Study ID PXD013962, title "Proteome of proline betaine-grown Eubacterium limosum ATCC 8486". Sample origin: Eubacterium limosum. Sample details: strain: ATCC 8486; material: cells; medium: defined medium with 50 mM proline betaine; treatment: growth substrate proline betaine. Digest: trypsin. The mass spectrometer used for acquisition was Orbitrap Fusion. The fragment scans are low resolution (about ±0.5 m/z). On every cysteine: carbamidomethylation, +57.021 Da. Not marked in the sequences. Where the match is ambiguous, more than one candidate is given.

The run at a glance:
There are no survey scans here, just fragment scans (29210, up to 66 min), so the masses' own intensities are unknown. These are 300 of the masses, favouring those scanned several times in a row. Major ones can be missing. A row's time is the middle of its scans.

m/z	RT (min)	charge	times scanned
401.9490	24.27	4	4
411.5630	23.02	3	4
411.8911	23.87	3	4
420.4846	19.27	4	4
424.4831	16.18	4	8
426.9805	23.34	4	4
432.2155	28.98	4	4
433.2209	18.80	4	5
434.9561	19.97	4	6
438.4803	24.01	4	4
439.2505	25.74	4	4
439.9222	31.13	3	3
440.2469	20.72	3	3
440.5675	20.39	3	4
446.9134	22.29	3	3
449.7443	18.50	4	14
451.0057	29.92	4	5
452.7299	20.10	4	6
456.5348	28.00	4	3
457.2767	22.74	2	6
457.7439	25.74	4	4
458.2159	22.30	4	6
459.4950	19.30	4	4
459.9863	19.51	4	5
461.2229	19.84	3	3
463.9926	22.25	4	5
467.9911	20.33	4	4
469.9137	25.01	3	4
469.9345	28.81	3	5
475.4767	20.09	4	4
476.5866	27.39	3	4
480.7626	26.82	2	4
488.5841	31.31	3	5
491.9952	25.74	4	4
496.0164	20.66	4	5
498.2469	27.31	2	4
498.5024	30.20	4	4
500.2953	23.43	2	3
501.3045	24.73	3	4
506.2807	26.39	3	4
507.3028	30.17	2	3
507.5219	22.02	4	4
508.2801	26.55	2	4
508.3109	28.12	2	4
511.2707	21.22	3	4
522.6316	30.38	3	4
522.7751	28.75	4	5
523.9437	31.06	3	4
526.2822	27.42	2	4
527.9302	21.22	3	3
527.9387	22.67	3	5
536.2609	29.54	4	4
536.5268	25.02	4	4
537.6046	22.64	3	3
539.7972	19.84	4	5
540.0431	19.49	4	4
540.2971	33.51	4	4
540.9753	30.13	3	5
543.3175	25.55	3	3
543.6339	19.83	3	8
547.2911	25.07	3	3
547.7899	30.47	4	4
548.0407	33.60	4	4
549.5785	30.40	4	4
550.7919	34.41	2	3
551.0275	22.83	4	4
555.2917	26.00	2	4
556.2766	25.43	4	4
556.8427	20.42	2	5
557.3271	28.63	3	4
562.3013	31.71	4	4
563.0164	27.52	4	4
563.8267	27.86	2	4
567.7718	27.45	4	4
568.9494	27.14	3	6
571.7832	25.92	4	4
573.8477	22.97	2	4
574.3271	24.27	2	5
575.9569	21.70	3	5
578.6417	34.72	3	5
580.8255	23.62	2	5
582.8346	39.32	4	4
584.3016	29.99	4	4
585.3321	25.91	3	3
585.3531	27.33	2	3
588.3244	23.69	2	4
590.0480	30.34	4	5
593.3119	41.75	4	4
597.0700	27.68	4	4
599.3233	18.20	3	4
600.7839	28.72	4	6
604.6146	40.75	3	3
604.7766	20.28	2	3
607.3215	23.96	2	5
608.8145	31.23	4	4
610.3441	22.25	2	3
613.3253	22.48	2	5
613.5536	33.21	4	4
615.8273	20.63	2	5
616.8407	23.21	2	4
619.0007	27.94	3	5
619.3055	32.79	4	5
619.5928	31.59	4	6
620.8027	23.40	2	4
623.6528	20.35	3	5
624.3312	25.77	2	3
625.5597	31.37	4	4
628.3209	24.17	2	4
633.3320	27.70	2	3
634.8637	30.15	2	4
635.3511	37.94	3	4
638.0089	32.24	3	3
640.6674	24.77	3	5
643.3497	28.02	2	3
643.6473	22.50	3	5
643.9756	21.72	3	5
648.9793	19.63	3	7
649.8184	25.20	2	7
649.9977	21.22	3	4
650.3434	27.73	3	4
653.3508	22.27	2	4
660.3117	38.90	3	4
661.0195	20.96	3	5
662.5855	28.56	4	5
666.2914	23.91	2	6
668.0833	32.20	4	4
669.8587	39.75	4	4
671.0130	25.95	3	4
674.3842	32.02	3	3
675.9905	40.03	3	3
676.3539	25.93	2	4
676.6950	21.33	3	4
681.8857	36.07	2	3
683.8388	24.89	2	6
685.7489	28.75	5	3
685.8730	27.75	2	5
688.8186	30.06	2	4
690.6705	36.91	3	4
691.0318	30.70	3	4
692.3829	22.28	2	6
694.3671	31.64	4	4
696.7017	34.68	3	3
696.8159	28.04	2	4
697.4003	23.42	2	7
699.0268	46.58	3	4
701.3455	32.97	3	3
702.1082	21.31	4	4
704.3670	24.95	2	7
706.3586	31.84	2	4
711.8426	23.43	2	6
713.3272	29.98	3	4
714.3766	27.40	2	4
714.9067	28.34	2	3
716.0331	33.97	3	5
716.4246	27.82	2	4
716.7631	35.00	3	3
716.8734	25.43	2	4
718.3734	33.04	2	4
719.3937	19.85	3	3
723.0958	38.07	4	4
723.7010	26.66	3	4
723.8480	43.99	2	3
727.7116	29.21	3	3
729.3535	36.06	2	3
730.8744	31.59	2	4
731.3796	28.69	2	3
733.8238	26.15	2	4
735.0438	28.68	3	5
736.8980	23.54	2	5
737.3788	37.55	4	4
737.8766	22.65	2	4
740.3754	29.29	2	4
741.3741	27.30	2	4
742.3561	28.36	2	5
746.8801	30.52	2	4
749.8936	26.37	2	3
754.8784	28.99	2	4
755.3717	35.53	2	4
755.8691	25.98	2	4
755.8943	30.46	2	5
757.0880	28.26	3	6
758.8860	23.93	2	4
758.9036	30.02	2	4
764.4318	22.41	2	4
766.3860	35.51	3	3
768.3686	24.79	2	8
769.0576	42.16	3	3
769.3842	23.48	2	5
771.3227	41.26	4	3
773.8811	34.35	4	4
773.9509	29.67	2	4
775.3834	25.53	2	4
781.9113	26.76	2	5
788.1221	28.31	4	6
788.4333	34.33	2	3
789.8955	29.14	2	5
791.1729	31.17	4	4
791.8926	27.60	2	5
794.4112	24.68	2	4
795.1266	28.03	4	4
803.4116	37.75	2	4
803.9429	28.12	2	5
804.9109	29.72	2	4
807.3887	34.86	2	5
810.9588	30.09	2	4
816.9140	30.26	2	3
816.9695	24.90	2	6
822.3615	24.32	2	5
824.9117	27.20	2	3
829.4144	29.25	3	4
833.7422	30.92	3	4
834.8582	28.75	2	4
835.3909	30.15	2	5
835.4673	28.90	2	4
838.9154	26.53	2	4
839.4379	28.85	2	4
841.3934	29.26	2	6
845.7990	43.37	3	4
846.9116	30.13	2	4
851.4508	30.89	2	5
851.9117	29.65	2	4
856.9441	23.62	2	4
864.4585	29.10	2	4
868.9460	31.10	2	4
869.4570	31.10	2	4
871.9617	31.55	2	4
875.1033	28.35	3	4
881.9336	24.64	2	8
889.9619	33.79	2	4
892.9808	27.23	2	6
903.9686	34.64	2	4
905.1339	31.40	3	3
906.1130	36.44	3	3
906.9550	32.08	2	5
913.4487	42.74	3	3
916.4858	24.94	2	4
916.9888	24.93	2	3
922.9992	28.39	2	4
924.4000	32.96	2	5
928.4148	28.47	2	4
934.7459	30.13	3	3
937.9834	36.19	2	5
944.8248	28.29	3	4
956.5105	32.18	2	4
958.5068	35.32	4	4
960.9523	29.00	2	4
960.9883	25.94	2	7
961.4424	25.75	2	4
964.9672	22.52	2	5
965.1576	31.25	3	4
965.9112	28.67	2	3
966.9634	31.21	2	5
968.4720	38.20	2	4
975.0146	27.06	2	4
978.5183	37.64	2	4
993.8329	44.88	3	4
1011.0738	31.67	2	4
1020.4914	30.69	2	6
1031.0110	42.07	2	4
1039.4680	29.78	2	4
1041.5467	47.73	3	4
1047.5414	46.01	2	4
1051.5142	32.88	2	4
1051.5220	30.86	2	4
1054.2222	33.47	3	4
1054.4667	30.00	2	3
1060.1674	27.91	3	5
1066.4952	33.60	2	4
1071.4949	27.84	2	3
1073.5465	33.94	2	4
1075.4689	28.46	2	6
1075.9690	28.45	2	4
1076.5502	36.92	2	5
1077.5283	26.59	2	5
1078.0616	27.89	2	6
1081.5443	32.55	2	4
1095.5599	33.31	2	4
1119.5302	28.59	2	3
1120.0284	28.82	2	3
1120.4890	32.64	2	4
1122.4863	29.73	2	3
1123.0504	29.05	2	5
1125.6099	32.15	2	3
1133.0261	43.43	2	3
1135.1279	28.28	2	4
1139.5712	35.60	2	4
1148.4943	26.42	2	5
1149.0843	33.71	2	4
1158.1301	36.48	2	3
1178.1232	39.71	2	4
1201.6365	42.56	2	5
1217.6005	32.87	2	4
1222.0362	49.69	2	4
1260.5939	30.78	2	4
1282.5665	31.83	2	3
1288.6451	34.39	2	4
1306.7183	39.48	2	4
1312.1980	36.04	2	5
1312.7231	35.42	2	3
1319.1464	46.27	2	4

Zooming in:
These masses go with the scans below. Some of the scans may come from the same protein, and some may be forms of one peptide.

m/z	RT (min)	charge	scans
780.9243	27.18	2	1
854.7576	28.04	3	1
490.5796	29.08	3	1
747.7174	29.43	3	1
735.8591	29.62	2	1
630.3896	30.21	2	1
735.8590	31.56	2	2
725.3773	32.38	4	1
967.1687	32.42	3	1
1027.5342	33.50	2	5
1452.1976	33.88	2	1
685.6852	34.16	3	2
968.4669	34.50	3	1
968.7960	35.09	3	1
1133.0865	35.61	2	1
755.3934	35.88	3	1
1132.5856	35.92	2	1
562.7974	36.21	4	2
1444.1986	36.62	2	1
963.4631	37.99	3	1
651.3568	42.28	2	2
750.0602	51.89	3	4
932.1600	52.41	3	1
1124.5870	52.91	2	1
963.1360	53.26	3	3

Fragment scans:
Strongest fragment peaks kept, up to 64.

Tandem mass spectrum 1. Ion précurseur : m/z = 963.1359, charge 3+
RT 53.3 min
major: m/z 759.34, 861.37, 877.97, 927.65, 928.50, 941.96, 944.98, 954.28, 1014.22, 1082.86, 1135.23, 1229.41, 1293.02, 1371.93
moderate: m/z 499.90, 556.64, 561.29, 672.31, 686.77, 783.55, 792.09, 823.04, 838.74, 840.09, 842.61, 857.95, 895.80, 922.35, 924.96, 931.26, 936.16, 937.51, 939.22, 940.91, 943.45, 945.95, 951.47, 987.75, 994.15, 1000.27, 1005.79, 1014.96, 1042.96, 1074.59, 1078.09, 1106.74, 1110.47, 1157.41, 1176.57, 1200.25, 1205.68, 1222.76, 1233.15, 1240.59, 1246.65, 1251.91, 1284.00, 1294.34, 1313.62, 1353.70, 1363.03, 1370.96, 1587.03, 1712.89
Peak assignments: y6-NH3 at 672.31, b13++ at 686.77, y14++ at 759.34, b8 at 783.55, y8 at 861.37, y17-H2O++ at 936.16, y9-NH3 at 943.45, y17++ at 944.98, b19++ at 1014.22, b20++ at 1042.96, y10 at 1074.59, y20++ at 1110.47, b23++ at 1200.25, y22-H2O++ or b12-H2O at 1222.76, b12 at 1240.59, b24++ at 1293.02, b13-H2O at 1353.70, b16 at 1712.89
Possible sequences: {"LAALGQNDTDLQMPIMTNVGDEAWGVK": "probable"}
From: Acetyl-CoA decarbonylase/synthase complex subunit delta (acsD, A0AAC9QTQ6)

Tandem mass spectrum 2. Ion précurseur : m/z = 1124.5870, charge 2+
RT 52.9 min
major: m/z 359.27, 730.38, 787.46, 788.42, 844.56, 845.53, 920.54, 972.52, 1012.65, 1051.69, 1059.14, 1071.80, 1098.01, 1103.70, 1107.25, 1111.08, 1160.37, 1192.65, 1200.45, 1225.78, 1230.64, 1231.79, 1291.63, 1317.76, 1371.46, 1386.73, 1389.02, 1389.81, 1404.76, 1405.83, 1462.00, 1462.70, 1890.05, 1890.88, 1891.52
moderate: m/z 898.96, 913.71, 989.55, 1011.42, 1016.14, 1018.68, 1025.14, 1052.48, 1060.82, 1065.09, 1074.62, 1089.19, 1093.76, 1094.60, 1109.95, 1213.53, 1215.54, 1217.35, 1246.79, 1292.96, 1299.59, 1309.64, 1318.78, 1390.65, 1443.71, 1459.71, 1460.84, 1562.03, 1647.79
Peak assignments: y3 at 359.27, y7 at 730.38, y8 at 787.46, y8 13C at 788.42, y9 at 844.56, b10-H2O at 913.71, b11 at 1018.68, y12 at 1230.64, y12 13C at 1231.79, b13 at 1291.63, y13 at 1317.76, y13 13C at 1318.78, b14-H2O at 1386.73, y14 at 1389.02, b14 at 1404.76, b14 13C at 1405.83, b15-H2O at 1443.71, y15 at 1459.71, b15 at 1462.00, y17 at 1647.79, b20 at 1890.05
Possible sequences: {"GIAMEVSTAASCLIGGSNAVIVK": "probable"}
From: Acetyl-CoA decarbonylase/synthase complex subunit delta (acsD, A0AAC9QTQ6)

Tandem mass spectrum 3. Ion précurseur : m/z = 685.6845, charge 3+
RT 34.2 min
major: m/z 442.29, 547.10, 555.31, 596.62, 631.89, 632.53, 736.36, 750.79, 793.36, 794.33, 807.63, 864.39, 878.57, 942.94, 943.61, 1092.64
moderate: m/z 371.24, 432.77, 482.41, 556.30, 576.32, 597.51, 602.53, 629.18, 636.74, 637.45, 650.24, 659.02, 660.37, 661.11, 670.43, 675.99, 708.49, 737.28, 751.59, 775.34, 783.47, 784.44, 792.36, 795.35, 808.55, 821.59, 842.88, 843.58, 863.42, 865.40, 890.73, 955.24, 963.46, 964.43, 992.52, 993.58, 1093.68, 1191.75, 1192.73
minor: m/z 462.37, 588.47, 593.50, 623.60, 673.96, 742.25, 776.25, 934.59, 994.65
Peak assignments: b4 at 371.24, y8++ at 432.77, b5 at 442.29, y4 at 462.37, y9++ at 482.41, b11++ at 547.10, b6 at 555.31, b6 13C at 556.30, y5 at 576.32, y11++ at 588.47, b12++ at 596.62, b13++ at 631.89, y12++ at 636.74, b14++ at 660.37, b7 at 670.43, y6 at 736.36, y6 13C at 737.28, y14++ at 750.79, y7-H2O at 775.34, b8 at 783.47, b8 13C at 784.44, y7 at 793.36, y7 13C at 794.33, y15++ at 807.63, y16++ at 842.88, y8 at 864.39, y8 13C at 865.40, y17++ at 878.57, b18++ at 890.73, y18++ at 942.94, b19++ at 955.24, y9 at 963.46, y9 13C at 964.43, y19++ at 992.52, b10 at 993.58, b10 13C at 994.65, b11 at 1092.64, b11 13C at 1093.68, b12 at 1191.75, b12 13C at 1192.73
Possible sequences: {"AVEAAIDLPLVVAGCNN(+0.98)AEK": "favoured", "AVEAAIDLPLVVAGCN(+0.98)NAEK": "outside chance"}
The site of the modification is ambiguous.
From: Acetyl-CoA decarbonylase/synthase complex subunit delta (acsD, A0AAC9QTQ6)

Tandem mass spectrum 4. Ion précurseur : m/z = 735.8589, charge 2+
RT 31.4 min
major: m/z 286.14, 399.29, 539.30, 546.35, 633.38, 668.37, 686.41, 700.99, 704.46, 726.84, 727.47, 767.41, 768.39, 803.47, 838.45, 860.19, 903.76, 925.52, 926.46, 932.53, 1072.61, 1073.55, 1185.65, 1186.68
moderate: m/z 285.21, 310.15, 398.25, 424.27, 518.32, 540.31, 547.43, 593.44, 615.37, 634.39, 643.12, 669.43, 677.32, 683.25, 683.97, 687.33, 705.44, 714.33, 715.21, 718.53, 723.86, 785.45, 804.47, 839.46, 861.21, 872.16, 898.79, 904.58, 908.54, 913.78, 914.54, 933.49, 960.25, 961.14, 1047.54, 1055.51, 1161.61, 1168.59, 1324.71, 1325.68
Peak assignments: b3 at 286.14, y2 at 310.15, b4 at 399.29, y3 at 424.27, a5 at 518.32, y4 at 539.30, y4 13C at 540.31, b5 at 546.35, b5 13C at 547.43, y10++ at 593.44, b6-H2O at 615.37, b6 at 633.38, b6 13C at 634.39, y11++ at 643.12, y5 at 668.37, y5 13C at 669.43, b7-H2O at 686.41, b7-H2O 13C at 687.33, b7 at 704.46, b7 13C at 705.44, prec-H2O++ at 726.84, y6 at 767.41, y6 13C at 768.39, b8-H2O at 785.45, b8 at 803.47, b8 13C at 804.47, y7 at 838.45, y7 13C at 839.46, y8-NH3 at 908.54, y8 at 925.52, y8 13C at 926.46, b9 at 932.53, b9 13C at 933.49, b10 at 1047.54, y9-NH3 at 1055.51, y9 at 1072.61, y9 13C at 1073.55, b11 at 1161.61, y10-NH3 at 1168.59, y10 at 1185.65, y10 13C at 1186.68, b12 at 1324.71, b12 13C at 1325.68
Possible sequences: {"N(+0.98)AVLFSAVEDNYK": "secure"}
From: Acetyl-CoA decarbonylase/synthase complex subunit delta (acsD, A0AAC9QTQ6)

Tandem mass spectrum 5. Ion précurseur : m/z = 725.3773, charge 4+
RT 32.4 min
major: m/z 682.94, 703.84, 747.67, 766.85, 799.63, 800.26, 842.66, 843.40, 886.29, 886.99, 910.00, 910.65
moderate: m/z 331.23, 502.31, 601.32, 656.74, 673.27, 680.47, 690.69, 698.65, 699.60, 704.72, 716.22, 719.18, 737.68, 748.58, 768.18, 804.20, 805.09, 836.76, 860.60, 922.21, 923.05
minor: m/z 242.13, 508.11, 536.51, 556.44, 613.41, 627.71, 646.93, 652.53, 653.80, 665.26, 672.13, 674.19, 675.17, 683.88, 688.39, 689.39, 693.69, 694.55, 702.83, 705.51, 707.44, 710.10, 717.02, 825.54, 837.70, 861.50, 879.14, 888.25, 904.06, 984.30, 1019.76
Peak assignments: b3 at 242.13, b5 at 502.31, b6 at 601.32, y20+++ at 680.47, b7 at 688.39, y13++ at 690.69, b14++ at 702.83, y21+++ at 703.84, y22+++ at 737.68, y15++ at 747.67, y23+++ at 766.85, y24+++ at 799.63, y16++ at 804.20, y25+++ at 842.66, y26+++ at 886.29, b19-H2O++ at 886.99, y27+++ at 910.00, y20++ at 1019.76
Possible sequences: {"GIAMEVSTAASCLIGGSNAVIVKHPESAK isolated at M+1": "secure"}
From: Acetyl-CoA decarbonylase/synthase complex subunit delta (acsD, A0AAC9QTQ6)

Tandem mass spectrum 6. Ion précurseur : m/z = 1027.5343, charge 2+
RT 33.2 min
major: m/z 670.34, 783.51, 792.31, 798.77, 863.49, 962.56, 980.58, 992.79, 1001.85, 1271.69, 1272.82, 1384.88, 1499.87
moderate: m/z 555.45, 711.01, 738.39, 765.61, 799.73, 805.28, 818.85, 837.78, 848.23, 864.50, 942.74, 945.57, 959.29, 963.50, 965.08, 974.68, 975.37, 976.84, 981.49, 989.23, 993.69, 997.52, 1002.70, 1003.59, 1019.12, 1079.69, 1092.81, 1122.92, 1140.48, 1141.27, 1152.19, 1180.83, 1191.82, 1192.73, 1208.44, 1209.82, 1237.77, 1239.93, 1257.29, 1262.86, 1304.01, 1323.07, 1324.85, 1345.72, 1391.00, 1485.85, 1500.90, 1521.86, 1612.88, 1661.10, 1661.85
Peak assignments: b6 at 555.45, b7 at 670.34, b8-H2O at 765.61, b8 at 783.51, y7 at 792.31, y8 at 863.49, y8 13C at 864.50, y18++ at 942.74, y9 at 962.56, y9 13C at 963.50, b11 at 1092.81, b12 at 1191.82, b13 at 1262.86, y12 at 1271.69, y12 13C at 1272.82, y13 at 1384.88, y14 at 1499.87, y14 13C at 1500.90, y15 at 1612.88
Possible sequences: {"AVEAAIDLPLVVAGCNNAEK": "probable"}
From: Acetyl-CoA decarbonylase/synthase complex subunit delta (acsD, A0AAC9QTQ6)

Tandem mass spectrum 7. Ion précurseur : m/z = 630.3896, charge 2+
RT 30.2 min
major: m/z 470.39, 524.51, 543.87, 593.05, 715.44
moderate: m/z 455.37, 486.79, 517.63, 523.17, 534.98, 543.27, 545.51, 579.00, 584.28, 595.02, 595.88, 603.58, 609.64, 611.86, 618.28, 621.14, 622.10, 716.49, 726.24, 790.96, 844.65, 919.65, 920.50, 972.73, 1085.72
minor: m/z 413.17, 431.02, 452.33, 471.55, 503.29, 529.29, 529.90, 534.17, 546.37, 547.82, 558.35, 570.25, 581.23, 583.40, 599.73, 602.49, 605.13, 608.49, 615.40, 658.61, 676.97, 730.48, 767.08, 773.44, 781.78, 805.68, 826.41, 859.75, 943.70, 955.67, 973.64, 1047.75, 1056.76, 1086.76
Peak assignments: b4 at 455.37, y9++ at 524.51, y5 at 545.51, y5 13C at 546.37, b10++ at 593.05, b5 at 602.49, y6 at 658.61, b6 at 715.44, b6 13C at 716.49, y7 at 805.68, y8 at 919.65, y8 13C at 920.50, b8-NH3 at 955.67, b8 at 972.73, b8 13C at 973.64, y9 at 1047.75, b9 at 1085.72, b9 13C at 1086.76
Possible sequences: {"VIKNFIKELVG": "secure"}
From: Acetyl-CoA decarbonylase/synthase complex subunit delta (acsD, A0AAC9QTQ6)

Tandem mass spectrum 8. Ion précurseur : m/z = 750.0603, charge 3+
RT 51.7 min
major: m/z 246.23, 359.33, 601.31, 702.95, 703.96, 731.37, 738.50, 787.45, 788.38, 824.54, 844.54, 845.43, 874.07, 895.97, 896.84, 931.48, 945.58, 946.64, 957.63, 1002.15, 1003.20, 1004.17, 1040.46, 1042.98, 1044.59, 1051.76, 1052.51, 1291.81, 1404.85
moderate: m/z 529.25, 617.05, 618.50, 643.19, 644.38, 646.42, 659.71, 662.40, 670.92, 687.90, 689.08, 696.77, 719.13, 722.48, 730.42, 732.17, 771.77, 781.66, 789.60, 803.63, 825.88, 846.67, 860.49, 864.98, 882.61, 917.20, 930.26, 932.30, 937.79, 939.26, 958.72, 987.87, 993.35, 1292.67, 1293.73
The same neutral mass as scan 2, in a different charge state. Shared peaks include scan 2's b14, y3, y8 and y9.
Peak assignments: y2 at 246.23, y3 at 359.33, b6 at 601.31, b13++ at 646.42, y13++ at 659.71, b14++ at 702.95, y7 or y15++ at 730.42, b15++ at 731.37, y8 at 787.45, b17++ at 803.63, y17++ at 824.54, y9 at 844.54, y9 13C at 845.43, b9 at 860.49, y18-H2O++ at 864.98, y18++ at 874.07, b19++ at 895.97, b10 at 931.48, b10 13C at 932.30, b20++ at 945.58, y10 at 957.63, y10 13C at 958.72, b21++ at 1002.15, b22++ at 1051.76, b14 at 1404.85
Possible sequences: {"GIAMEVSTAASCLIGGSNAVIVK": "secure"}
From: Acetyl-CoA decarbonylase/synthase complex subunit delta (acsD, A0AAC9QTQ6)

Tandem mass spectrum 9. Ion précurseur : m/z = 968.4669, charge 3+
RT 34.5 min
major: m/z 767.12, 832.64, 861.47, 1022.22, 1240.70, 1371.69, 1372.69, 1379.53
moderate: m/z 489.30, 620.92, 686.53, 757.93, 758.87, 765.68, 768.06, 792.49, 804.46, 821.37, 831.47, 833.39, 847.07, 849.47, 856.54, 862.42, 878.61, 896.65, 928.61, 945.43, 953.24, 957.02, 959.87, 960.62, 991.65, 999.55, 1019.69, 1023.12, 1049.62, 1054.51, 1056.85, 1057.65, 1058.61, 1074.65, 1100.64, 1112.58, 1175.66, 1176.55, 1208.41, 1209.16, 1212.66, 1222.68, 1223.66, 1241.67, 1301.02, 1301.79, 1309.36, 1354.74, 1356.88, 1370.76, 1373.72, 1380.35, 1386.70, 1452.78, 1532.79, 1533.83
Compared with scan 1, the neutral mass is about 15.99 Da heavier. Shared peaks include scan 1's b12, b13++, y8 and y10. Shifted by that mass, divided by the ion's charge: that scan's b19++ to 1022.22, b23++ to 1208.41, y14++ to 767.12, y17++ to 953.24.
Peak assignments: y4 at 489.30, b13++ at 686.53, y14-H2O++ at 757.93, y14++ at 767.12, y7 at 804.46, y15++ at 832.64, y8 at 861.47, y8 13C at 862.42, y16++ at 896.65, y17++ at 953.24, b10 at 999.55, b19++ at 1022.22, y10-NH3 at 1057.65, y10 at 1074.65, b11 at 1112.58, y11 or y21++ at 1175.66, b23++ at 1208.41, a12 at 1212.66, b12-H2O at 1222.68, b12 at 1240.70, b12 13C at 1241.67, b13-NH3 at 1354.74, b13 at 1371.69, b13 13C at 1372.69, b26++ at 1379.53, y26-H2O++ at 1386.70, y14 at 1532.79, y14 13C at 1533.83
Possible sequences: {"LAALGQNDTDLQMPIM(+15.99)TNVGDEAWGVK": "probable"}
From: Acetyl-CoA decarbonylase/synthase complex subunit delta (acsD, A0AAC9QTQ6)

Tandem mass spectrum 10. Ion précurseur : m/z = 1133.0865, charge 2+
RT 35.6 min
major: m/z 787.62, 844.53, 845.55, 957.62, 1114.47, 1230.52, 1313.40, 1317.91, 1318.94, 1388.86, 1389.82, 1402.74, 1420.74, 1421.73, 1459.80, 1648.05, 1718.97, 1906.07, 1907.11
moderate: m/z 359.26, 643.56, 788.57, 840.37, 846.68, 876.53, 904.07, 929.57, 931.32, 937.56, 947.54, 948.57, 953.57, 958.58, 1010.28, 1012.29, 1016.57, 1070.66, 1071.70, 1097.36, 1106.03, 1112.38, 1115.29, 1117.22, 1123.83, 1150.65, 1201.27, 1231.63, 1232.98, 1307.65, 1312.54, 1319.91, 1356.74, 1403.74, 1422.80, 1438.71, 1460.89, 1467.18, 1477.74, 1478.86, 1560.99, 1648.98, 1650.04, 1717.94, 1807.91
Peak assignments: y3 at 359.26, y6 at 643.56, y8 at 787.62, y8 13C at 788.57, y9 at 844.53, y9 13C at 845.55, b9 at 876.53, b10-H2O at 929.57, b10 at 947.54, b10 13C at 948.57, y10 at 957.62, y10 13C at 958.58, y20++ at 1012.29, b11-H2O at 1016.57, y11 at 1070.66, prec-H2O++ at 1123.83, y12 at 1230.52, y12 13C at 1231.63, b13 at 1307.65, y13 at 1317.91, y13 13C at 1318.94, y14 at 1388.86, y14 13C at 1389.82, b14-H2O at 1402.74, b14-H2O 13C at 1403.74, b14 at 1420.74, b14 13C at 1421.73, y15 or b15-H2O at 1459.80, b15 at 1477.74, b15 13C at 1478.86, y16 at 1560.99, y17 at 1648.05, y17 13C at 1648.98, b18-H2O at 1717.94, b18-NH3 at 1718.97, b20 at 1906.07, b20 13C at 1907.11
Possible sequences: {"GIAM(+15.99)EVSTAASCLIGGSNAVIVK isolated at M+1": "secure"}
From: Acetyl-CoA decarbonylase/synthase complex subunit delta (acsD, A0AAC9QTQ6)

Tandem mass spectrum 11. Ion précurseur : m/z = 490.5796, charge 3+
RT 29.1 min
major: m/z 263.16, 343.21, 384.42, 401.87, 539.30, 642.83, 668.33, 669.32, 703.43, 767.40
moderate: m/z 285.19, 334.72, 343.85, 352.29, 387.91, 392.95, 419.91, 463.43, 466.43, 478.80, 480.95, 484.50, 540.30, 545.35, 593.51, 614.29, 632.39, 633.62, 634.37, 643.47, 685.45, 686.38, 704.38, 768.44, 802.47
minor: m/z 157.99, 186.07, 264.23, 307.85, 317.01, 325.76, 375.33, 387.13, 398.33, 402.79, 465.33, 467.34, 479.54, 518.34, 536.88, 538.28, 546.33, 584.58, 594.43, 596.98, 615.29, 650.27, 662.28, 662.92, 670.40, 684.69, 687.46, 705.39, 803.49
Against scan 4, this peptide measures about 0.99 Da lighter. The peaks in common include scan 4's y4, y5, y6, y10++ and y11++.
Peak assignments: b2 at 186.07, b3 at 285.19, y5++ at 334.72, b7-H2O++ at 343.21, b7++ at 352.29, y6++ at 384.42, b4 at 398.33, b8++ at 401.87, y7++ at 419.91, y8++ at 463.43, b9++ at 466.43, y9++ at 536.88, y4 at 539.30, y4 13C at 540.30, b5 at 545.35, b5 13C at 546.33, y10++ at 593.51, b6 at 632.39, y11++ at 642.83, y5-H2O at 650.27, y5 at 668.33, y5 13C at 669.32, b7 at 703.43, b7 13C at 704.38, y6 at 767.40, y6 13C at 768.44, b8 at 802.47, b8 13C at 803.49
Possible sequences: {"NAVLFSAVEDNYK": "secure"}
From: Acetyl-CoA decarbonylase/synthase complex subunit delta (acsD, A0AAC9QTQ6)

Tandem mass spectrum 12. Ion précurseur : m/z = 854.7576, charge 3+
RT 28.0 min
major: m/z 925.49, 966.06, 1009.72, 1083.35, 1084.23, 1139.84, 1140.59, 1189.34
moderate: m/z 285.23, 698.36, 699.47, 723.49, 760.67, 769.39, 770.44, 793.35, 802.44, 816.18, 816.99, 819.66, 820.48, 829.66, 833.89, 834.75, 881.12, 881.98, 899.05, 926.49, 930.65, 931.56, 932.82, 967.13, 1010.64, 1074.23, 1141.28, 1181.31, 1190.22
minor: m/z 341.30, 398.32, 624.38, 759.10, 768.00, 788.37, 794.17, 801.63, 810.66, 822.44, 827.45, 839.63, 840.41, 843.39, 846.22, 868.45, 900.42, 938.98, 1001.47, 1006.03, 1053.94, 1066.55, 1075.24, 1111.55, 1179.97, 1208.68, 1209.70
Against scan 11, the neutral mass is about 1092.53 Da heavier. Shared peaks include that scan's b3, b4 and b8. Moved by the same mass, divided by the ion's charge: scan 11's y5++ to 881.12 (y17++ here), y6++ to 930.65 (y18++ here), y7++ to 966.06 (y19++ here), y8++ to 1009.72 (y20++ here), y9++ to 1083.35 (y21++ here).
Peak assignments: b3 at 285.23, y3 at 341.30, b4 at 398.32, y6-NH3 at 624.38, y7 at 698.36, y7 13C at 699.47, y15++ at 759.10, y8 at 769.39, y8 13C at 770.44, y23+++ at 793.35, b8 at 802.44, b15++ at 819.66, y9 at 868.45, y17++ at 881.12, y10 at 925.49, y10 13C at 926.49, y18++ at 930.65, y19++ at 966.06, y20++ at 1009.72, y21-H2O++ at 1074.23, y21++ at 1083.35, y22++ at 1139.84, y23++ at 1189.34, b24++ at 1208.68
Possible sequences: {"NAVLFSAVEDNYKSVGVAGNADGHK": "secure"}
From: Acetyl-CoA decarbonylase/synthase complex subunit delta (acsD, A0AAC9QTQ6)

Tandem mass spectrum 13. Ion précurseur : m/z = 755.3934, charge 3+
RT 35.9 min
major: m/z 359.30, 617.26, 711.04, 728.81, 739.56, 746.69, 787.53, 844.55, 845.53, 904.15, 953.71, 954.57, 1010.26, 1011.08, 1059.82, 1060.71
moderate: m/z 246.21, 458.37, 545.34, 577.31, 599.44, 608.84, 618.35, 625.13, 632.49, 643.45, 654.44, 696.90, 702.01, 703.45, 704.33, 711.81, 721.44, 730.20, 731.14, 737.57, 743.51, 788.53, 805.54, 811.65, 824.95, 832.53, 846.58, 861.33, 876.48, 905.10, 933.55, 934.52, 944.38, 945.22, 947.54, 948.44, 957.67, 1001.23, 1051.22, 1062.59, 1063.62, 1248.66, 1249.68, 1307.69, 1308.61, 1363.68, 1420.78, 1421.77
Compared with scan 2, this peptide measures about 16.00 Da heavier. Shared peaks include that scan's y3, y8 and y9. Moved by the same mass: that scan's b13 to 1307.69, b14 to 1420.78.
Peak assignments: y2 at 246.21, y3 at 359.30, y4 at 458.37, b6-H2O at 599.44, b6 at 617.26, b6 13C at 618.35, y6 at 643.45, b13++ at 654.44, b14-H2O++ at 702.01, b14++ at 711.04, y15-H2O++ at 721.44, b15++ at 739.56, y8 at 787.53, y8 13C at 788.53, b8 at 805.54, b17++ at 811.65, y9 at 844.55, y9 13C at 845.53, b9 at 876.48, b19++ at 904.15, b10 at 947.54, b10 13C at 948.44, b20++ at 953.71, y10 at 957.67, b21-H2O++ at 1001.23, b21++ at 1010.26, b22++ at 1059.82, b13 at 1307.69, b13 13C at 1308.61, b14 at 1420.78, b14 13C at 1421.77
Possible sequences: {"GIAM(+15.99)EVSTAASCLIGGSNAVIVK": "secure"}
From: Acetyl-CoA decarbonylase/synthase complex subunit delta (acsD, A0AAC9QTQ6)

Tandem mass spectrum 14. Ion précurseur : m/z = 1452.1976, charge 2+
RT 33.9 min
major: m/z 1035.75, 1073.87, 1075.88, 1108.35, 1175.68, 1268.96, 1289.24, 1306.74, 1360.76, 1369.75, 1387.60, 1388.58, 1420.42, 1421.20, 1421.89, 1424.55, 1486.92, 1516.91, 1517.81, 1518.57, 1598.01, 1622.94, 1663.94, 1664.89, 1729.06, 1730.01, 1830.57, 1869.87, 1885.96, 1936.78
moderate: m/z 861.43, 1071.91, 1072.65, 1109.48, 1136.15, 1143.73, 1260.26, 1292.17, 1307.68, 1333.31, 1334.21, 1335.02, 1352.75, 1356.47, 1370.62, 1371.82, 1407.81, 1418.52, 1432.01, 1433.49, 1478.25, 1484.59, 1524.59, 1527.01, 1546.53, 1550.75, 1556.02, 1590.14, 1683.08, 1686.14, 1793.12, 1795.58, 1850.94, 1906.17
Peak assignments: y8 at 861.43, y11 at 1175.68, y12 at 1306.74, y12 13C at 1307.68, b13-H2O at 1369.75, b13-H2O 13C at 1370.62, y14 at 1516.91, y14 13C at 1517.81, b15 at 1598.01, y15 at 1663.94, y15 13C at 1664.89, b16 at 1729.06, b16 13C at 1730.01
Possible sequences: {"LAALGQNDTDLQM(+15.99)PIMTNVGDEAWGVK": "uncertain"}
From: Acetyl-CoA decarbonylase/synthase complex subunit delta (acsD, A0AAC9QTQ6), if the peptide is right

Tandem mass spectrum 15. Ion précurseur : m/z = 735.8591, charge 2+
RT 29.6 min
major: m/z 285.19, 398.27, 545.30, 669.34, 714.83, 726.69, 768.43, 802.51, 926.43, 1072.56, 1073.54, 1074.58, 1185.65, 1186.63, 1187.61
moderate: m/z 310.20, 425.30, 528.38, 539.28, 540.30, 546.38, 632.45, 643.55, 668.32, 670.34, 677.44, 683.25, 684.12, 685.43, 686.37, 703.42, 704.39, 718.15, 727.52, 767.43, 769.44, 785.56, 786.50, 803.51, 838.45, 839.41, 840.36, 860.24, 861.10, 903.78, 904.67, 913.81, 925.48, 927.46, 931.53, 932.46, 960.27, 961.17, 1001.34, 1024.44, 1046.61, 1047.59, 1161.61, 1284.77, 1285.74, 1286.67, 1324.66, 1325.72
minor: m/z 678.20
The same precursor as scan 4, but 2 min earlier. A modification may sit on another residue here, which would move the fragments between the two sites. Recurring here: that scan's b11, b12, y2 and y11++.
Peak assignments: b3 at 285.19, y2 at 310.20, b4 at 398.27, y3 at 425.30, b5-NH3 at 528.38, y4 at 540.30, b5 at 545.30, b5 13C at 546.38, b6 at 632.45, y11++ at 643.55, y5 at 669.34, y5 13C at 670.34, b7-H2O at 685.43, b7-NH3 at 686.37, b7 at 703.42, b7 13C at 704.39, y6 at 768.43, y6 13C at 769.44, b8-NH3 at 785.56, b8 at 802.51, b8 13C at 803.51, y7 at 839.41, y7 13C at 840.36, y8 at 926.43, y8 13C at 927.46, b9 at 931.53, b9 13C at 932.46, b10 at 1046.61, b10 13C at 1047.59, y9 at 1073.54, y9 13C at 1074.58, b11 at 1161.61, y10 at 1186.63, y10 13C at 1187.61, y11 at 1285.74, y11 13C at 1286.67, b12 at 1324.66, b12 13C at 1325.72
Possible sequences: {"NAVLFSAVEDN(+0.98)YK": "probable"}
From: Acetyl-CoA decarbonylase/synthase complex subunit delta (acsD, A0AAC9QTQ6)

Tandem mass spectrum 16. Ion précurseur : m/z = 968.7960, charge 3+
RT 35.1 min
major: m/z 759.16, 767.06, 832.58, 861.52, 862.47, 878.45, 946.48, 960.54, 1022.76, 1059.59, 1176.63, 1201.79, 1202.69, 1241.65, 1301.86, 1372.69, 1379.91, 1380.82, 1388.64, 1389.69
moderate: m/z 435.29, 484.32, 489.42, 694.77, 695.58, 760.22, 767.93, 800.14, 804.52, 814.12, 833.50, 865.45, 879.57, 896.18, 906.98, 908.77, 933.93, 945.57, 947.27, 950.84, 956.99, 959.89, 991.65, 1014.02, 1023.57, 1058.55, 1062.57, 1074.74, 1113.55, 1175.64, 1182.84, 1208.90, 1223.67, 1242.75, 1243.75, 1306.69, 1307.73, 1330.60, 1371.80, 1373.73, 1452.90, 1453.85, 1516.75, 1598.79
Compared with scan 9, the neutral mass is about 0.99 Da heavier. The peaks in common include that scan's b23++, b26++, y4, y7, y8 and y15++.
Peak assignments: y4 at 489.42, y14++ at 759.16, b15++ at 800.14, y7 at 804.52, y15++ at 832.58, y8 at 861.52, y8 13C at 862.47, b16++ at 865.45, b17-H2O++ at 906.98, y9 at 960.54, b19++ at 1022.76, b11 at 1113.55, y11 at 1175.64, b23++ at 1208.90, b12-H2O at 1223.67, b12 at 1241.65, b12 13C at 1242.75, b24++ at 1301.86, y12 at 1306.69, y12 13C at 1307.73, b26++ at 1379.91, b13 at 1388.64, b13 13C at 1389.69, y14 at 1516.75, b15 at 1598.79
Possible sequences: {"LAALGQN(+0.98)DTDLQM(+15.99)PIMTNVGDEAWGVK": "favoured", "LAALGQ(+0.98)NDTDLQM(+15.99)PIMTNVGDEAWGVK": "outside chance"}
The site of the modification is ambiguous.
From: Acetyl-CoA decarbonylase/synthase complex subunit delta (acsD, A0AAC9QTQ6)

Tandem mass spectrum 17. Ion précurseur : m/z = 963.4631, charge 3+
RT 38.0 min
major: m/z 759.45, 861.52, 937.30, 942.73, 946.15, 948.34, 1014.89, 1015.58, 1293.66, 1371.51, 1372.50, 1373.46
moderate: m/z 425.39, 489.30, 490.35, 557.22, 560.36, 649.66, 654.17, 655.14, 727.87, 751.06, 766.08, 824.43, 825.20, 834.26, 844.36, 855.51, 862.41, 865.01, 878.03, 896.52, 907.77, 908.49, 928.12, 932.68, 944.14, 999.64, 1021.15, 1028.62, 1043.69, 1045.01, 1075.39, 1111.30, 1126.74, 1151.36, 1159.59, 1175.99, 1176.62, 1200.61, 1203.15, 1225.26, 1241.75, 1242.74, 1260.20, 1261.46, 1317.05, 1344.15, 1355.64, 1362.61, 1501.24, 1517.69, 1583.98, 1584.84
Relative to scan 1, the neutral mass is about 0.98 Da heavier. The peaks in common include scan 1's b23++, y8 and y14++.
Peak assignments: y4 at 489.30, y5 at 560.36, y14++ at 759.45, y8-NH3 at 844.36, y8 at 861.52, y8 13C at 862.41, b17++ at 907.77, b10 at 999.64, b19++ at 1014.89, y10 at 1075.39, y20++ at 1111.30, y11 at 1176.62, b23++ at 1200.61, b24++ at 1293.66, y24++ at 1317.05, b26-H2O++ at 1362.61, b26++ or b13 at 1371.51, y14 at 1517.69
Possible sequences: {"LAALGQNDTDLQMPIMTN(+0.98)VGDEAWGVK": "probable"}
From: Acetyl-CoA decarbonylase/synthase complex subunit delta (acsD, A0AAC9QTQ6)

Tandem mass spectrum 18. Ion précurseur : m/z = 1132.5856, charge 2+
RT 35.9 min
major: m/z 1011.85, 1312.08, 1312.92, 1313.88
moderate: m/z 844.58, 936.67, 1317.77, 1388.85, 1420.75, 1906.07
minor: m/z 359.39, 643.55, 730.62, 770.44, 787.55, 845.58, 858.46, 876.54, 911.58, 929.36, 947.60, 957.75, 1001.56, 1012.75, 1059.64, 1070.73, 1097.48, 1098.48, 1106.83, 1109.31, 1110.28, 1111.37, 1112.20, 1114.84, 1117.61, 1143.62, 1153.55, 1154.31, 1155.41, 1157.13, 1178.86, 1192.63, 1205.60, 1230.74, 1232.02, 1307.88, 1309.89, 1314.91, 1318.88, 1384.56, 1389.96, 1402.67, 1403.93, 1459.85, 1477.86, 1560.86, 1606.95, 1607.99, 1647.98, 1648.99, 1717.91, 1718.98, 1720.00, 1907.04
The same neutral mass as scan 13, in a different charge state and at about the same time. The peaks in common include scan 13's b9, b13, b14, y3, y6, y9 and y10.
Peak assignments: y3 at 359.39, y6 at 643.55, y9 at 844.58, y9 13C at 845.58, b9 at 876.54, y10 at 957.75, y20++ at 1011.85, y11 at 1070.73, y12 at 1230.74, b13 at 1307.88, y13 at 1317.77, y13 13C at 1318.88, y14 at 1388.85, y14 13C at 1389.96, b14-H2O at 1402.67, b14 at 1420.75, b15 at 1477.86, y17 at 1647.98, y17 13C at 1648.99, b18-H2O at 1717.91, b18-NH3 at 1718.98, b18-NH3 13C at 1720.00, b20 at 1906.07, b20 13C at 1907.04
Possible sequences: {"GIAM(+15.99)EVSTAASCLIGGSNAVIVK": "secure"}
From: Acetyl-CoA decarbonylase/synthase complex subunit delta (acsD, A0AAC9QTQ6)

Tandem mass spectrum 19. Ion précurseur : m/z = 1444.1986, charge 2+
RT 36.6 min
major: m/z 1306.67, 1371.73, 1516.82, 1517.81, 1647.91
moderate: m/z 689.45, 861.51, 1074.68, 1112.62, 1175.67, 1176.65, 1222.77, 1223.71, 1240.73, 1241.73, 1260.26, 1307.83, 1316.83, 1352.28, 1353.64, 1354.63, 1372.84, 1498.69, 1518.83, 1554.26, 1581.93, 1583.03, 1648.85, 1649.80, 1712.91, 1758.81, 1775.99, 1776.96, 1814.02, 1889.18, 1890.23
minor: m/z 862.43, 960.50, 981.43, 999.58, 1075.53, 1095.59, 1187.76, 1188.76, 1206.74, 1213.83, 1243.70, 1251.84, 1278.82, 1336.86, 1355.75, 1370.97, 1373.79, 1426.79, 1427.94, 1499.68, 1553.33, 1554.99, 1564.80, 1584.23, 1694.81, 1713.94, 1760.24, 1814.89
The same neutral mass as scan 1, at another charge, but 17 min earlier. The peaks in common include scan 1's b12, b16, y8 and y10.
Peak assignments: y6 at 689.45, y8 at 861.51, y8 13C at 862.43, y9 at 960.50, b10 at 999.58, y10 at 1074.68, y10 13C at 1075.53, b11-NH3 at 1095.59, b11 at 1112.62, y11 at 1175.67, y11 13C at 1176.65, b12-NH3 at 1223.71, b12 at 1240.73, b12 13C at 1241.73, y23++ at 1260.26, y12 at 1306.67, y12 13C at 1307.83, y24++ at 1316.83, y25++ at 1352.28, b13-H2O at 1353.64, b13-NH3 at 1354.63, b13-NH3 13C at 1355.75, b13 at 1371.73, b13 13C at 1372.84, y14 at 1516.82, y14 13C at 1517.81, b15-NH3 at 1564.80, b15 at 1581.93, b15 13C at 1583.03, y15 at 1647.91, y15 13C at 1648.85, b16 at 1712.91, b16 13C at 1713.94, y16 at 1775.99, y16 13C at 1776.96, b17 at 1814.02, b17 13C at 1814.89, y17 at 1889.18, y17 13C at 1890.23
Possible sequences: {"LAALGQNDTDLQMPIMTNVGDEAWGVK": "secure"}
From: Acetyl-CoA decarbonylase/synthase complex subunit delta (acsD, A0AAC9QTQ6)

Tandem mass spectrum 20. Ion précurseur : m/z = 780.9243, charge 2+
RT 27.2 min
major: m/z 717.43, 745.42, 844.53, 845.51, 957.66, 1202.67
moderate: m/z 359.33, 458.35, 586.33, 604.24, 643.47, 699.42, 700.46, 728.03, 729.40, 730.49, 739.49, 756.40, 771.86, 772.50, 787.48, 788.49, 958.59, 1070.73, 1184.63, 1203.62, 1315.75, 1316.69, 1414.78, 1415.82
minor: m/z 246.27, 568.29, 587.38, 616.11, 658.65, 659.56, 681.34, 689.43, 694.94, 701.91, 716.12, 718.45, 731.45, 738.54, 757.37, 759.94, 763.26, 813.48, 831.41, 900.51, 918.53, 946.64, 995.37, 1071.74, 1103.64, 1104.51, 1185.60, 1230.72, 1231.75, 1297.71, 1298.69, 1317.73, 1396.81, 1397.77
Relative to scan 8, this peptide measures about 687.33 Da lighter. The peaks in common include that scan's y2, y3, y8, y9, y10 and y13++. Moved by the same mass: scan 8's b14 to 717.43 (b7 here).
Peak assignments: y2 at 246.27, y3 at 359.33, y4 at 458.35, b6-H2O at 586.33, b6-H2O 13C at 587.38, b6 at 604.24, y6 at 643.47, y13++ at 659.56, a7 at 689.43, y14++ at 694.94, b7-H2O at 699.42, b7-H2O 13C at 700.46, b7 at 717.43, b7 13C at 718.45, b8-H2O at 756.40, b8-H2O 13C at 757.37, prec-H2O++ at 771.86, y8 at 787.48, y8 13C at 788.49, b9-H2O at 813.48, b9 at 831.41, y9 at 844.53, y9 13C at 845.51, b10-H2O at 900.51, b10 at 918.53, y10 at 957.66, y10 13C at 958.59, y11 at 1070.73, y11 13C at 1071.74, b12 at 1103.64, b12 13C at 1104.51, b13-H2O at 1184.63, b13 at 1202.67, b13 13C at 1203.62, y12 at 1230.72, y12 13C at 1231.75, b14-H2O at 1297.71, b14 at 1315.75, b14 13C at 1316.69, b15-H2O at 1396.81, b15-NH3 at 1397.77, b15 at 1414.78, b15 13C at 1415.82
Possible sequences: {"TAASCLIGGSNAVIVK": "secure"}
From: Acetyl-CoA decarbonylase/synthase complex subunit delta (acsD, A0AAC9QTQ6)

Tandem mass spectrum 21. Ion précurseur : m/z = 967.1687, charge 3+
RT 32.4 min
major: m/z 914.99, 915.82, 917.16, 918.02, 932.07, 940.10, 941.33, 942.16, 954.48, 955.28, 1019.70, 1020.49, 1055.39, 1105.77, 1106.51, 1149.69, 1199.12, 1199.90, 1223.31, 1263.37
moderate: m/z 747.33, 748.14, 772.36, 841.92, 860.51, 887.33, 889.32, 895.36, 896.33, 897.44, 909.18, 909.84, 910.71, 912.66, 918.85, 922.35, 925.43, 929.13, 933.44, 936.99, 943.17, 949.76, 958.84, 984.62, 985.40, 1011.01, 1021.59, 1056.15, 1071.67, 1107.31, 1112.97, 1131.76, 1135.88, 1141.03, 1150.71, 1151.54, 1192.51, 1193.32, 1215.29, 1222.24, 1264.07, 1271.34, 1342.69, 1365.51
Peak assignments: y15++ at 747.33, b8-NH3 at 772.36, y8 at 895.36, y20++ at 1019.70, y21++ at 1055.39, y22++ at 1105.77, y25++ at 1263.37
Possible sequences: {"GIAMEVSTAASCLIGGSNAVIVKHPESAK isolated at M+2": "uncertain", "GIAMEVSTAASCLIGGSN(+0.98)AVIVKHPESAK isolated at M+1": "outside chance"}
A deamidated peptide is hard to tell from a heavier isotope of the unmodified one.
From: Acetyl-CoA decarbonylase/synthase complex subunit delta (acsD, A0AAC9QTQ6), if the peptide is right

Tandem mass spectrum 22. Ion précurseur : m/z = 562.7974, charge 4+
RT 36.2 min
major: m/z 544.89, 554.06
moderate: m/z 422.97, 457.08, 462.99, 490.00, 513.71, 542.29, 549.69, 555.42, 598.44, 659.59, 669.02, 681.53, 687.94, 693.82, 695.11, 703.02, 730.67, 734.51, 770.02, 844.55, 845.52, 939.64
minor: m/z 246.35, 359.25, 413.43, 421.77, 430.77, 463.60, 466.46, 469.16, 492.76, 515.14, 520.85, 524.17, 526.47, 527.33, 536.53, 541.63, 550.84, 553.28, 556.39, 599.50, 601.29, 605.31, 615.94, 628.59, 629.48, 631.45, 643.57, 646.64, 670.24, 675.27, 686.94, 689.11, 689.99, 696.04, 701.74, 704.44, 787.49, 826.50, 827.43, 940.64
Same neutral mass as scan 2, at another charge, but 17 min earlier. Shared peaks include that scan's y3, y8 and y9.
Peak assignments: y2 at 246.35, y3 at 359.25, b6 at 601.29, y6 at 643.57, b14-H2O++ at 693.82, y14++ at 695.11, y8 at 787.49, y9 at 844.55, y9 13C at 845.52
Possible sequences: {"GIAMEVSTAASCLIGGSNAVIVK": "secure"}
From: Acetyl-CoA decarbonylase/synthase complex subunit delta (acsD, A0AAC9QTQ6)

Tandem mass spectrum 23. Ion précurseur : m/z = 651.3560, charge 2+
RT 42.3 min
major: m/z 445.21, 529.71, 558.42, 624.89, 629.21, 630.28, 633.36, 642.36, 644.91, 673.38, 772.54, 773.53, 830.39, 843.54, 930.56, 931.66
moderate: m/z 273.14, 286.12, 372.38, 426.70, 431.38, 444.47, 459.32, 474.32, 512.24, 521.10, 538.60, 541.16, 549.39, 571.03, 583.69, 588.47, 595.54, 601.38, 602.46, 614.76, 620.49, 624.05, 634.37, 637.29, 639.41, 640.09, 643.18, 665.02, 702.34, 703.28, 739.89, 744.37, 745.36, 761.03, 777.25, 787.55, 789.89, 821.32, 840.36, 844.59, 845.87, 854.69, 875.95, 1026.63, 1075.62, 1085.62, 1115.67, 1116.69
Peak assignments: y4 at 445.21, b5 at 459.32, b6-H2O at 512.24, y5 at 558.42, prec-H2O++ at 642.36, y6 at 673.38, b8 at 744.37, y7 at 772.54, y7 13C at 773.53, y8 at 843.54, y8 13C at 844.59, y9 at 930.56, y11 at 1115.67, y11 13C at 1116.69
Possible sequences: {"VSGQSAVDINLAK": "secure"}
From: Acetyl-CoA decarbonylase/synthase complex subunit delta (acsD, A0AAC9QTQ6)

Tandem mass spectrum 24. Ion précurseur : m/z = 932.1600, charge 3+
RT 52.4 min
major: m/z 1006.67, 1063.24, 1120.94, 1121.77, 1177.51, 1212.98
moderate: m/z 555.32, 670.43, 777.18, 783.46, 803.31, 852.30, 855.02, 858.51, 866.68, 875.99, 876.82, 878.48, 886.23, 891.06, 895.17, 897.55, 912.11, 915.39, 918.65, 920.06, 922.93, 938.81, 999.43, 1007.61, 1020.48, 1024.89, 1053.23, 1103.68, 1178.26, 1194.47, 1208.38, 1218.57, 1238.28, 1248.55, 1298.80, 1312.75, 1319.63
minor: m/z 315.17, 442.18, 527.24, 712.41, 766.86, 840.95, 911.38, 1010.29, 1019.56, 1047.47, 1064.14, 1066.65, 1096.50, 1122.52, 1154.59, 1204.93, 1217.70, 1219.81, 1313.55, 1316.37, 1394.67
Relative to scan 6, the neutral mass is about 740.40 Da heavier. The peaks in common include scan 6's b6, b7 and b8. Shifted by that mass, divided by the ion's charge: that scan's y18++ to 1312.75 (y25++ here).
Peak assignments: b5 at 442.18, b6 at 555.32, b7 at 670.43, y14++ at 766.86, b8 at 783.46, y16++ at 852.30, y19++ at 1006.67, y20++ at 1063.24, y21++ at 1120.94, y22++ at 1177.51, y23++ at 1212.98, b24++ at 1218.57, y24++ at 1248.55, y25++ at 1312.75, b14 at 1319.63
Possible sequences: {"AVEAAIDLPLVVAGCNNAEKDGDLLVK": "probable"}
From: Acetyl-CoA decarbonylase/synthase complex subunit delta (acsD, A0AAC9QTQ6)

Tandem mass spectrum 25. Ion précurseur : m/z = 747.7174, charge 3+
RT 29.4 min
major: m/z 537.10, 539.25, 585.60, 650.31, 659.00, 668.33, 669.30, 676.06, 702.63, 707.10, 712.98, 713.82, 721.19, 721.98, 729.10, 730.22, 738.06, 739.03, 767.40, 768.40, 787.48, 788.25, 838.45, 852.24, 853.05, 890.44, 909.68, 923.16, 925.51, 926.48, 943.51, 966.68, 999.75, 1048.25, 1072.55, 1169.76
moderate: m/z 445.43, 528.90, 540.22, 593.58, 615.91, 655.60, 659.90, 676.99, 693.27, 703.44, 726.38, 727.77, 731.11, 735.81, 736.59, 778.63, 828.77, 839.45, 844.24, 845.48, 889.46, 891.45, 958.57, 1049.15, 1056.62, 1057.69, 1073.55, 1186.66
Compared with scan 4, this peptide measures about 770.43 Da heavier. The peaks in common include scan 4's y4, y5, y6, y7, y8, y9 and y10++. Shifted by that mass: scan 4's b3 to 1056.62 (b11 here), b4 to 1169.76 (b12 here).
Peak assignments: b11++ at 528.90, y4 at 539.25, y4 13C at 540.22, b12++ at 585.60, y10++ at 593.58, b13++ at 659.00, y5 at 668.33, y5 13C at 669.30, b14++ at 702.63, b15-H2O++ at 729.10, y13++ at 735.81, b15++ at 738.06, y6 at 767.40, y6 13C at 768.40, b16-H2O++ at 778.63, b16++ at 787.48, y15++ at 828.77, y7 at 838.45, y7 13C at 839.45, b17++ at 852.24, b18++ at 909.68, y8 at 925.51, y8 13C at 926.48, b19++ at 966.68, b20++ at 1048.25, b11 at 1056.62, b11 13C at 1057.69, y9 at 1072.55, y9 13C at 1073.55, b12 at 1169.76
Possible sequences: {"VSQALSGKN(+0.98)AVLFSAVEDNYK": "favoured", "VSQ(+0.98)ALSGKNAVLFSAVEDNYK": "outside chance"}
The site of the modification is ambiguous.
From: Acetyl-CoA decarbonylase/synthase complex subunit delta (acsD, A0AAC9QTQ6)

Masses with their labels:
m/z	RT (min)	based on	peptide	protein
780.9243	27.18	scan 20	TAASCLIGGSNAVIVK	acsD
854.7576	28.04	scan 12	NAVLFSAVEDNYKSVGVAGNADGHK	acsD
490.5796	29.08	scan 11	NAVLFSAVEDNYK	acsD
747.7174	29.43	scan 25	VSQALSGKN(+0.98)AVLFSAVEDNYK (site uncertain)	acsD
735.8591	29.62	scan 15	NAVLFSAVEDN(+0.98)YK	acsD
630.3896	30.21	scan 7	VIKNFIKELVG	acsD
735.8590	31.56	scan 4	N(+0.98)AVLFSAVEDNYK	acsD
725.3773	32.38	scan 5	GIAMEVSTAASCLIGGSNAVIVKHPESAK isolated at M+1	acsD
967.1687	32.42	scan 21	GIAMEVSTAASCLIGGSNAVIVKHPESAK isolated at M+2 (uncertain)	acsD, if the peptide is right
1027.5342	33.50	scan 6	AVEAAIDLPLVVAGCNNAEK	acsD
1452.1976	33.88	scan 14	LAALGQNDTDLQM(+15.99)PIMTNVGDEAWGVK (uncertain)	acsD, if the peptide is right
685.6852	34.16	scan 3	AVEAAIDLPLVVAGCNN(+0.98)AEK (site uncertain)	acsD
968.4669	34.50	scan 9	LAALGQNDTDLQMPIM(+15.99)TNVGDEAWGVK	acsD
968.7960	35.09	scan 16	LAALGQN(+0.98)DTDLQM(+15.99)PIMTNVGDEAWGVK (site uncertain)	acsD
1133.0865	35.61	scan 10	GIAM(+15.99)EVSTAASCLIGGSNAVIVK isolated at M+1	acsD
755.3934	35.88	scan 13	GIAM(+15.99)EVSTAASCLIGGSNAVIVK	acsD
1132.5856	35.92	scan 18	GIAM(+15.99)EVSTAASCLIGGSNAVIVK	acsD
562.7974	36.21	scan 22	GIAMEVSTAASCLIGGSNAVIVK	acsD
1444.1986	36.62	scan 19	LAALGQNDTDLQMPIMTNVGDEAWGVK	acsD
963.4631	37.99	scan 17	LAALGQNDTDLQMPIMTN(+0.98)VGDEAWGVK	acsD
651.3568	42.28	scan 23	VSGQSAVDINLAK	acsD
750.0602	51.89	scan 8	GIAMEVSTAASCLIGGSNAVIVK	acsD
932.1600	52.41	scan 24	AVEAAIDLPLVVAGCNNAEKDGDLLVK	acsD
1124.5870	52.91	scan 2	GIAMEVSTAASCLIGGSNAVIVK	acsD
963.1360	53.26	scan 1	LAALGQNDTDLQMPIMTNVGDEAWGVK	acsD

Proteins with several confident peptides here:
- Scans 1, 2, 3, 4, 5, 6, 7, 8, 9, 10, 11, 12, 13, 15, 16, 17, 18, 19, 20, 22, 23, 24 and 25: 11 peptides of Acetyl-CoA decarbonylase/synthase complex subunit delta (acsD, A0AAC9QTQ6). These scans cover residues 114-186, 227-253 and 272-311 of its 311 residues. Scans 14 and 21 may belong here too.